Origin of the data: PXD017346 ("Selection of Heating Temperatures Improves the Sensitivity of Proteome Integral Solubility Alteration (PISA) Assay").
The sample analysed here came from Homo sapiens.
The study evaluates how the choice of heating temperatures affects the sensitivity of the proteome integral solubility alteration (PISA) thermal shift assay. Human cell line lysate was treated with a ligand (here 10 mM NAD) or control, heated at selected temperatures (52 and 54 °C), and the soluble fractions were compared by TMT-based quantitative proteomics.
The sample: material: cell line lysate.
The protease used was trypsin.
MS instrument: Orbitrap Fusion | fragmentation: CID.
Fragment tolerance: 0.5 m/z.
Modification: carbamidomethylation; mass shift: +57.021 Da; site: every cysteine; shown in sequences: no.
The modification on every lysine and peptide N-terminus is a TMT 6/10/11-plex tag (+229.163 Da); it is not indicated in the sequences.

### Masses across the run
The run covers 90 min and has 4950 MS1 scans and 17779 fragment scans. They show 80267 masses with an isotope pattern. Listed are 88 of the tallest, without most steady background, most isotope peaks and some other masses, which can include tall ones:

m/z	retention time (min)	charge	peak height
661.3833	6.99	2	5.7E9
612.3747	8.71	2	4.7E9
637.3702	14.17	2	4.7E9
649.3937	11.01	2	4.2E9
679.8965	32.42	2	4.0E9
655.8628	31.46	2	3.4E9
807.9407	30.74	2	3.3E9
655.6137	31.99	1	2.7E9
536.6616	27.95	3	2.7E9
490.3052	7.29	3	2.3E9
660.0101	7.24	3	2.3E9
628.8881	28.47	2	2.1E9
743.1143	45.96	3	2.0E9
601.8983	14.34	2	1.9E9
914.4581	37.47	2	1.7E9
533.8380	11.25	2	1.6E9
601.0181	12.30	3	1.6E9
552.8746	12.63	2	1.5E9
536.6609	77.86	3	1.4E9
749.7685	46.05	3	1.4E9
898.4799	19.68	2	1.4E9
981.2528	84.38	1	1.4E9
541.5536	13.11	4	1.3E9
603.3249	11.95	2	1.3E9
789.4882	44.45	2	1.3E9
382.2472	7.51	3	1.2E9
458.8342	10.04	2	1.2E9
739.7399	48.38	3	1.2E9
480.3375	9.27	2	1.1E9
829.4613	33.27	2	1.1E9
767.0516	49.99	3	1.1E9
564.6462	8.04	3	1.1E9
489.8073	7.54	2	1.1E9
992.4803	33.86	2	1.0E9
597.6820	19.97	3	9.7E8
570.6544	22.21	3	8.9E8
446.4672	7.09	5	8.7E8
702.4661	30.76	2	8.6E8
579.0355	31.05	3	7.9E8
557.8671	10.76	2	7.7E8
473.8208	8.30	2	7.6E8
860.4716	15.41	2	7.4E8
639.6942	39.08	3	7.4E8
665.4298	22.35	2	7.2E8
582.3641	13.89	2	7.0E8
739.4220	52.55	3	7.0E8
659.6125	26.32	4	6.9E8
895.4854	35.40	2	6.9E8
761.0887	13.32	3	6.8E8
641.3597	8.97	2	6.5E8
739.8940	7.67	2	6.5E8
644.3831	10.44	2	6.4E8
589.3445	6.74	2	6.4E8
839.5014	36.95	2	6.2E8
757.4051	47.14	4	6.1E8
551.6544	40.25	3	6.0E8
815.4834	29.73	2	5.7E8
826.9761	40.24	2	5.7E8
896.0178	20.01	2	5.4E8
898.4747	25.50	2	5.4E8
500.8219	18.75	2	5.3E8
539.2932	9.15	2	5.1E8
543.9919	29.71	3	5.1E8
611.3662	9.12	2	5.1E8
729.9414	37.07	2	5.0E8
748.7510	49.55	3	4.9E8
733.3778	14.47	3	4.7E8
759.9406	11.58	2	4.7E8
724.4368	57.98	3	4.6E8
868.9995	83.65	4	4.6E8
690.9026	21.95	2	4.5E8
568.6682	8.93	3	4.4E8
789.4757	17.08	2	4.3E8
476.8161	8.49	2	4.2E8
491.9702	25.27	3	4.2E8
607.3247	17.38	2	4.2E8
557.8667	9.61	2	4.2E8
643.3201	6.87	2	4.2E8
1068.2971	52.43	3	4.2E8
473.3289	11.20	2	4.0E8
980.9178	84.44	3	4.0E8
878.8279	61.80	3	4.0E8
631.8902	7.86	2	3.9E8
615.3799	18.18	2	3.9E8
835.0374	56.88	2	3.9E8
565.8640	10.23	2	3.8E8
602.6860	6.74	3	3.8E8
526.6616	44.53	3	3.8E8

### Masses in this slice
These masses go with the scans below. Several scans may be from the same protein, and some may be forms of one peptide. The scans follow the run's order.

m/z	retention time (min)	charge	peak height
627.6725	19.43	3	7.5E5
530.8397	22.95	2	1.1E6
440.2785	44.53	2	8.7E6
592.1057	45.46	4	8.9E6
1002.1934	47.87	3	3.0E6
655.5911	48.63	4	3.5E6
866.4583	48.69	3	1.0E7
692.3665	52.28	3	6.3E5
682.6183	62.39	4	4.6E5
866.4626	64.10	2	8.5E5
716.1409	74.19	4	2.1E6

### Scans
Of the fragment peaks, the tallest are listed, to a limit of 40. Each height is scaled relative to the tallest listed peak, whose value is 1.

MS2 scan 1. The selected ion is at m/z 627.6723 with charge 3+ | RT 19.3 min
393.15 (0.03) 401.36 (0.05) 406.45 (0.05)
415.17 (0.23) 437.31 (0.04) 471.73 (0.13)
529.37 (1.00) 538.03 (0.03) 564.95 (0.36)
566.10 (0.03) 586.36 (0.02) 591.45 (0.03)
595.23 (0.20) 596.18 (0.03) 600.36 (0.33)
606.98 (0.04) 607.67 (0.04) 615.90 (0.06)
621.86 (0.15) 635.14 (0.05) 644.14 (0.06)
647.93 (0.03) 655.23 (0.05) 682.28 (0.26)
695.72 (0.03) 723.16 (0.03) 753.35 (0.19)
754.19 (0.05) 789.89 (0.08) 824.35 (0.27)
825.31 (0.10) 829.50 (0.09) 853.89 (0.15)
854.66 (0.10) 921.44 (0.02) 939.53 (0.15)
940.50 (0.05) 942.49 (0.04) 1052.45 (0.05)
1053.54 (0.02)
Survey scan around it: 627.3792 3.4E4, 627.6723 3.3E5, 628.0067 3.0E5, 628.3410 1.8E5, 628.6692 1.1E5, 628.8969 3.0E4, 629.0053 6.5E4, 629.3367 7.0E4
Matched peaks:
m/z 437.31: y3+
m/z 595.23: y5+
m/z 682.28: y6+
m/z 753.35: y7+
m/z 824.35: y8+
m/z 939.53: y9+
m/z 1052.45: y10+
m/z 829.50: b6+
m/z 942.49: b7+
m/z 471.73: b7++
m/z 529.37: b8++
m/z 564.95: b9++
m/z 600.36: b10++
m/z 853.89: b15++
m/z 415.17: b6++ or a2+
m/z 621.86: p-H2O+++
m/z 596.18: y5+ isotope
m/z 754.19: y7+ isotope
m/z 825.31: y8+ isotope
m/z 940.50: y9+ isotope
m/z 1053.54: y10+ isotope
Top candidate: RGVSTVIDAASGTFDR (99%)
From: BCAS3 microtubule associated cell migration factor (BCAS3, Q9H6U6)

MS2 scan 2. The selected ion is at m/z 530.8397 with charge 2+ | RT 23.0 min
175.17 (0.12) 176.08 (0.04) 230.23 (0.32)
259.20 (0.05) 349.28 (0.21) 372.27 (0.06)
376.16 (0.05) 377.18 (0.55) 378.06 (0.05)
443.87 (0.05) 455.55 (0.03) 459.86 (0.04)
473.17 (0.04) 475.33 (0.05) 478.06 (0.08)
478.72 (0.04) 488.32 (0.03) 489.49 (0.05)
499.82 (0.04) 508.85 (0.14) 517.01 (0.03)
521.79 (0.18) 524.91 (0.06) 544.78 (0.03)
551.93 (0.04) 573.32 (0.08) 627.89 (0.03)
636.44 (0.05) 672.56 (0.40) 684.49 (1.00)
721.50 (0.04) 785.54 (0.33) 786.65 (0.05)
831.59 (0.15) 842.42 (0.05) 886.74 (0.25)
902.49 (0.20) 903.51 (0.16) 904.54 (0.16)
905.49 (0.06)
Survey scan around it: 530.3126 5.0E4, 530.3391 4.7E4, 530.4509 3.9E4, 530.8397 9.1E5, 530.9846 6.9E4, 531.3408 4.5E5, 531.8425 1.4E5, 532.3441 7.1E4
Matched peaks:
m/z 175.17: y1+
m/z 488.32: y4+
m/z 684.49: y6+
m/z 377.18: b1+
m/z 573.32: b3+
m/z 672.56: b4+
m/z 785.54: b5+
m/z 886.74: b6+
m/z 259.20: y2-NH3+
m/z 372.27: y3-NH3+
m/z 349.28: a1+
m/z 521.79: p-H2O++
m/z 378.06: b1+ isotope
m/z 786.65: b5+ isotope
Top candidate: FPVVITR (95%)
From: dTDP-D-glucose 4,6-dehydratase (TGDS, O95455)

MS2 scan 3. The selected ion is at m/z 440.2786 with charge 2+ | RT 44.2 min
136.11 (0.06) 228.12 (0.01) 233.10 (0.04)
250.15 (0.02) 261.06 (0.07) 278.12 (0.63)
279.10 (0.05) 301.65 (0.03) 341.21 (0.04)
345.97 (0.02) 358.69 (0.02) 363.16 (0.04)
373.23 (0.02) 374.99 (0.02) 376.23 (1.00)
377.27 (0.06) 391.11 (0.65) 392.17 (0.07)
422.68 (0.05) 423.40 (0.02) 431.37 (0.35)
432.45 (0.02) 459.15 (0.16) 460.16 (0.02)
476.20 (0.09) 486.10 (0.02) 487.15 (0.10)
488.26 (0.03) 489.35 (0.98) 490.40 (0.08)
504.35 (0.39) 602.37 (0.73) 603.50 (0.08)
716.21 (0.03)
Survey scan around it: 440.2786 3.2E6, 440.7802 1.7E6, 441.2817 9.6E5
Matched peaks: no assignments
Top candidate: no peptide assigned

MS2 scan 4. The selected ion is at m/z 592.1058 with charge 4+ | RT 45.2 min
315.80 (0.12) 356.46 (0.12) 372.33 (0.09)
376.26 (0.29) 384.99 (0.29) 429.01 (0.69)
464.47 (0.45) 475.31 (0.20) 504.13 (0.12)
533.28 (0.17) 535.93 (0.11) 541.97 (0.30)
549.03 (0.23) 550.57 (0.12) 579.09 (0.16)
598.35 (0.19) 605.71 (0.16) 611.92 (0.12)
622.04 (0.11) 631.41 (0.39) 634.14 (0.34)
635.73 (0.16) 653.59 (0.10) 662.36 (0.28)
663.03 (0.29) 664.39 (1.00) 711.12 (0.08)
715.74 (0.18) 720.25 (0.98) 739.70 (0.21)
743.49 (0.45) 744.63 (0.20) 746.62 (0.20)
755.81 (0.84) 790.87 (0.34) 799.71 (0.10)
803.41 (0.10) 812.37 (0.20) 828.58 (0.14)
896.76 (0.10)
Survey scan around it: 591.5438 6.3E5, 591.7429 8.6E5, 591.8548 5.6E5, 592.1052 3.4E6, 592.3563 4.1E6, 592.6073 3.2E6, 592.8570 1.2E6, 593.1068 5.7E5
Matched peaks:
m/z 376.26: y1+
m/z 475.31: y2+
m/z 356.46: y4++
m/z 384.99: y5++
m/z 549.03: y8++
m/z 634.14: y10++
m/z 662.36: y11++
m/z 720.25: y12++
m/z 755.81: y13++
m/z 504.13: y13+++
m/z 812.37: y14++
m/z 611.92: y16+++
m/z 533.28: b3+
m/z 743.49: b5+
m/z 464.47: b7++
m/z 550.57: b9++
m/z 579.09: b10++
m/z 635.73: b11++
m/z 799.71: b14++
m/z 896.76: b16++
m/z 744.63: b5+ isotope
Top candidate: FGVPIIADGGIQTVGHVVK (99%)
From: Inosine-5'-monophosphate dehydrogenase 1 (IMPDH1, P20839)

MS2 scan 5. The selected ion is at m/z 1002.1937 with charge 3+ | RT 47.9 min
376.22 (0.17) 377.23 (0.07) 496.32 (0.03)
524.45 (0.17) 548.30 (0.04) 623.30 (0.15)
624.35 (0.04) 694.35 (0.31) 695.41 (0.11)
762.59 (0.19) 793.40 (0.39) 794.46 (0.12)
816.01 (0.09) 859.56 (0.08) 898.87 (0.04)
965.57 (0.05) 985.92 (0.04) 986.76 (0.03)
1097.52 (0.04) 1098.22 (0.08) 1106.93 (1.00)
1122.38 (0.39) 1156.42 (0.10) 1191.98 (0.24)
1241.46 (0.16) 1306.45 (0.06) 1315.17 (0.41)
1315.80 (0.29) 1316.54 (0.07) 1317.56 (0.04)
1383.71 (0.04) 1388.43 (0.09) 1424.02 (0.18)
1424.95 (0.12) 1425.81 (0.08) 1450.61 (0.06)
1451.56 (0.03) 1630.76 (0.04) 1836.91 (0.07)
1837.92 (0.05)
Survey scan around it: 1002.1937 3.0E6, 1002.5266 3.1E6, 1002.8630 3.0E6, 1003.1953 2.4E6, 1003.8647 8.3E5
Matched peaks: no assignments
Top candidate: unknown

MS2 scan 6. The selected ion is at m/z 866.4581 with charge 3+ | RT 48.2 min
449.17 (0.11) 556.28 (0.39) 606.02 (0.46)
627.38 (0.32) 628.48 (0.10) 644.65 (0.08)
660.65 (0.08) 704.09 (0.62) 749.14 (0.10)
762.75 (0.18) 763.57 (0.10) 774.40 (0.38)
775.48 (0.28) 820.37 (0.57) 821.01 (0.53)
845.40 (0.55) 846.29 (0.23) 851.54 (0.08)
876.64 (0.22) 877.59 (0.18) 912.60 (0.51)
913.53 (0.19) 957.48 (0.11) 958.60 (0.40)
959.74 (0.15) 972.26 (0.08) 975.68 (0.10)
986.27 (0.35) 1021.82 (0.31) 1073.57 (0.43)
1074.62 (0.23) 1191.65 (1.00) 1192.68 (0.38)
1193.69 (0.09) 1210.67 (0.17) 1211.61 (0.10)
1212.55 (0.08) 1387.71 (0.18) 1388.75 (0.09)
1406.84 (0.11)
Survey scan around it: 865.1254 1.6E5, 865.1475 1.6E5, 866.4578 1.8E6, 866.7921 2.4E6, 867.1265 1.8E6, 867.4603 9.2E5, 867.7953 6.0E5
Matched peaks:
m/z 556.28: y5+
m/z 627.38: y6+
m/z 774.40: y7+
m/z 845.40: y8+
m/z 958.60: y9+
m/z 1073.57: y10+
m/z 1210.67: y11+
m/z 606.02: y11++
m/z 1406.84: y13+
m/z 704.09: y13++
m/z 975.68: b7+
m/z 1191.65: b9+
m/z 1387.71: b11+
m/z 762.75: b12++
m/z 820.37: b13++
m/z 912.60: b15++
m/z 986.27: b16++
m/z 1021.82: b17++
m/z 957.48: b7-H2O+
m/z 628.48: y6+ isotope
m/z 846.29: y8+ isotope
m/z 959.74: y9+ isotope
m/z 1074.62: y10+ isotope
m/z 1192.68: b9+ isotope
m/z 1211.61: y11+ isotope
m/z 1388.75: b11+ isotope
Top candidate: AETLMTVTDPVHDIAFAPNLGR (99%)
From: Nucleoporin SEH1 (SEH1L, Q96EE3)

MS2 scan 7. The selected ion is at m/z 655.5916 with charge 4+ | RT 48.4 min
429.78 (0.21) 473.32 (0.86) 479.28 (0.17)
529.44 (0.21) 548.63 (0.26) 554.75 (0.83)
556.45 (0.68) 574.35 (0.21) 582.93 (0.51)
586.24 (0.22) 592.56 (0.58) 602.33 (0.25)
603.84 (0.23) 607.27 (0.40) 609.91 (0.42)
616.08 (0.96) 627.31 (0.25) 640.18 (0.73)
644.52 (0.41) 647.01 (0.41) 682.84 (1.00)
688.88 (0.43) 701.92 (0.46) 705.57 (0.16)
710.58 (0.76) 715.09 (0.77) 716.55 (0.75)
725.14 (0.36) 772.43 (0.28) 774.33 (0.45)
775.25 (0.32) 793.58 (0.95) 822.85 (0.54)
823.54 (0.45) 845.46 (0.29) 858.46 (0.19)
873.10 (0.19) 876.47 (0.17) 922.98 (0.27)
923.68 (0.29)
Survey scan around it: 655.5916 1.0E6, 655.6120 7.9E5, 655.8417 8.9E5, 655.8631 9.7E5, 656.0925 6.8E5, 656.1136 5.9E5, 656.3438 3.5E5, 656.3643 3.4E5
Relative to scan 6, the neutral mass is about 21.98 Da heavier. Recurring here: that scan's y5+, y6+, y7+ and y8+. Moved by the same mass, divided by the ion's charge: scan 6's b15++ to 923.68, y13++ to 715.09.
Matched peaks:
m/z 556.45: y5+
m/z 627.31: y6+
m/z 774.33: y7+
m/z 845.46: y8+
m/z 715.09: y13++
m/z 772.43: y14++
m/z 822.85: y15++
m/z 922.98: y17++
m/z 644.52: b4+
m/z 876.47: b6+
m/z 923.68: b15++
m/z 858.46: b6-H2O+
Top candidate: AETLMTVTDPVHDIAFAPNLGR and a sodium ion in place of a proton (+21.982 Da), position not fixed by the fragments (90%)
From: Nucleoporin SEH1 (SEH1L, Q96EE3)

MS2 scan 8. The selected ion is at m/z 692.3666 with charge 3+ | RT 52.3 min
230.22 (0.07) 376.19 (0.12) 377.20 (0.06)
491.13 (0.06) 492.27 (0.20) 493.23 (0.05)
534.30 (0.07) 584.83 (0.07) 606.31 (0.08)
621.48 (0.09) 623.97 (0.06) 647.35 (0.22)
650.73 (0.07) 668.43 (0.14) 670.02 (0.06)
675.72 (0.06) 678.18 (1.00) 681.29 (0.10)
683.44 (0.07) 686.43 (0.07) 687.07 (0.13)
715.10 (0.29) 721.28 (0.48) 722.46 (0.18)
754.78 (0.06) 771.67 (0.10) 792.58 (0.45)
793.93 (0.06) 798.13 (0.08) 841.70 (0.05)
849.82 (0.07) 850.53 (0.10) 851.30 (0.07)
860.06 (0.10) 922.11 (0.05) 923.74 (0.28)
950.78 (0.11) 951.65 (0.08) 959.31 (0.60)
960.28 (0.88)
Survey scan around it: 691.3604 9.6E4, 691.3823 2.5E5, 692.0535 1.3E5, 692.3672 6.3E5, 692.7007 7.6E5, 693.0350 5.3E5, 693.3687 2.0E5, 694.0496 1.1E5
Matched peaks:
m/z 376.19: y1+
m/z 534.30: y3+
m/z 647.35: y4+
m/z 621.48: y9++
m/z 678.18: y10++
m/z 792.58: y12++
m/z 849.82: y13++
m/z 377.20: b1+
m/z 492.27: b2+
m/z 606.31: b3+
m/z 721.28: b4+
m/z 715.10: b10++
m/z 771.67: b11++
m/z 850.53: b13++
m/z 686.43: p-H2O+++
m/z 493.23: b2+ isotope
m/z 722.46: b4+ isotope
Top candidate: FDNDLQLAMELSAK + a sodium ion in place of a proton (+21.982 Da) (site open) (90%)
From: Ankyrin repeat domain-containing protein 13A (ANKRD13A, Q8IZ07)

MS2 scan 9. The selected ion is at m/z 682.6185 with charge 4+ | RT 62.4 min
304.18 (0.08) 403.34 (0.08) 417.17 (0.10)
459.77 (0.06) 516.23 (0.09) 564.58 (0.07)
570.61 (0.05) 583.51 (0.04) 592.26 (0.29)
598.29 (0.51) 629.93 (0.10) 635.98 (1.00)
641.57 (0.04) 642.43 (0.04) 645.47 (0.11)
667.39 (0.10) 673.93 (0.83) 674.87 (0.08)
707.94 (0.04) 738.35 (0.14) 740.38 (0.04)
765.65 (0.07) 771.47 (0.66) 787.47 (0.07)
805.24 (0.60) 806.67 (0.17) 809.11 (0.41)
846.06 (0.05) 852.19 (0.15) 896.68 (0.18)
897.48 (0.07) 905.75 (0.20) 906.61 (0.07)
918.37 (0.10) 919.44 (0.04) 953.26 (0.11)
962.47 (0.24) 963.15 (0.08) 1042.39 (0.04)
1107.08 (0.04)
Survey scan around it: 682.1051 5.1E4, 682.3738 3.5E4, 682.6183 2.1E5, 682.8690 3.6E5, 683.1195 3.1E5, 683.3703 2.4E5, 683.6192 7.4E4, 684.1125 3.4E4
Matched peaks:
m/z 304.18: y2+
m/z 417.17: y3+
m/z 516.23: y4+
m/z 645.47: y5+
m/z 805.24: y6+
m/z 403.34: y6++
m/z 918.37: y7+
m/z 459.77: y7++
m/z 962.47: b6+
m/z 740.38: b11++
m/z 905.75: b14++
m/z 707.94: y12-H2O++
m/z 846.06: b13-H2O++
m/z 896.68: b14-H2O++
m/z 953.26: b15-H2O++
m/z 919.44: y7+ isotope
Top candidate: QLAIFCPHVALQTTICEVLER (90%)
From: Exopolyphosphatase PRUNE1 (PRUNE1, Q86TP1)

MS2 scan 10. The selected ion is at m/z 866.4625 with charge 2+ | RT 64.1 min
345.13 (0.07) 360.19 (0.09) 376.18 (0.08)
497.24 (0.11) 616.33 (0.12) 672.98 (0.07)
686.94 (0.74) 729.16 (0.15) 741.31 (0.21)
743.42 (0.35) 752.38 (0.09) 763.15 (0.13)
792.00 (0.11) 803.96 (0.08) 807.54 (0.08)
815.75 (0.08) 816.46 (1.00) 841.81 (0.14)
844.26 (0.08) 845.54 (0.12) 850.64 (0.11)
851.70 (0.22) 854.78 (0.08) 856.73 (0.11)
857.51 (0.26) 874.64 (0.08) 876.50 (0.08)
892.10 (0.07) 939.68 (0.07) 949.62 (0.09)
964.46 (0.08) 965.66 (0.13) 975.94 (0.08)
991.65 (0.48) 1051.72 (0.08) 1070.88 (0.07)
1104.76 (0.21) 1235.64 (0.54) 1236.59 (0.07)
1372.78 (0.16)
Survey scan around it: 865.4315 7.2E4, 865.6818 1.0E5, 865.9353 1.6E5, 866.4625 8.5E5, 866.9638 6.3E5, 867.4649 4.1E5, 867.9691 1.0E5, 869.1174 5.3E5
Matched peaks: no assignments
Top candidate: no reliable match

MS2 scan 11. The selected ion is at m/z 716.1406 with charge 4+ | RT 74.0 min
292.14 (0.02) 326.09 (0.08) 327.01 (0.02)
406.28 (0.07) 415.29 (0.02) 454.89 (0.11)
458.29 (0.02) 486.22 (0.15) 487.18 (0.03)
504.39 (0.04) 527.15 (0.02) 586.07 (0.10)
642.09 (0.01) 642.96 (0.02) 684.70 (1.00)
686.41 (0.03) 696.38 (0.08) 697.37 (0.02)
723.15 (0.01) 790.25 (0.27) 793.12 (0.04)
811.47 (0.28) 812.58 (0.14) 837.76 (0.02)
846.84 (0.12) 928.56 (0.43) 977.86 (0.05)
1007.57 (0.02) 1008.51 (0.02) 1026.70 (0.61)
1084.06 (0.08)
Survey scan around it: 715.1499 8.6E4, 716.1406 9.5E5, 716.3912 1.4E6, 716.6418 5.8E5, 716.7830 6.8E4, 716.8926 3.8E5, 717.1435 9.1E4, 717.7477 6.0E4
Matched peaks:
m/z 790.25: y14++
m/z 846.84: y15++
m/z 977.86: y17++
m/z 684.70: y18+++
m/z 1084.06: y19++
m/z 793.12: y21+++
m/z 415.29: b2+
m/z 486.22: b3+
m/z 292.14: b4++
m/z 696.38: b5+
m/z 811.47: b6+
m/z 406.28: b6++
m/z 454.89: b7++
m/z 1007.57: b8+
m/z 504.39: b8++
m/z 586.07: b9++
m/z 458.29: a3+
m/z 487.18: b3+ isotope
m/z 697.37: b5+ isotope
m/z 812.58: b6+ isotope
Top candidate: GQAPLDPVYLPAALELLDAPEHFR (90%)
From: Transmembrane protein 132A (TMEM132A, Q24JP5)

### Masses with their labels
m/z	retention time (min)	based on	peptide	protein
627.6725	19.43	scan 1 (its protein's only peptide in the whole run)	RGVSTVIDAASGTFDR	BCAS3 (rests on one peptide)
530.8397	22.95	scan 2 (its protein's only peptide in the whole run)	FPVVITR	TGDS (rests on one peptide)
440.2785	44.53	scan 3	no label	-
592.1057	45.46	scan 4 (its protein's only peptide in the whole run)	FGVPIIADGGIQTVGHVVK	IMPDH1 (rests on one peptide)
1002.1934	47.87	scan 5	no label	-
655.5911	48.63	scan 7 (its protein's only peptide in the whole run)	AETLMTVTDPVHDIAFAPNLGR with a sodium ion in place of a proton (+21.982 Da) (unlocalised)	SEH1L (rests on one peptide)
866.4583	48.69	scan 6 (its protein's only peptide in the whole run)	AETLMTVTDPVHDIAFAPNLGR	SEH1L (rests on one peptide)
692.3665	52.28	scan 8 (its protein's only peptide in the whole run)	FDNDLQLAMELSAK with a sodium ion in place of a proton (+21.982 Da); the site is not settled	ANKRD13A (rests on one peptide)
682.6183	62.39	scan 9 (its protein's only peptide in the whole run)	QLAIFCPHVALQTTICEVLER	PRUNE1 (rests on one peptide)
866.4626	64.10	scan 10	no label	-
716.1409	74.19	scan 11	GQAPLDPVYLPAALELLDAPEHFR	TMEM132A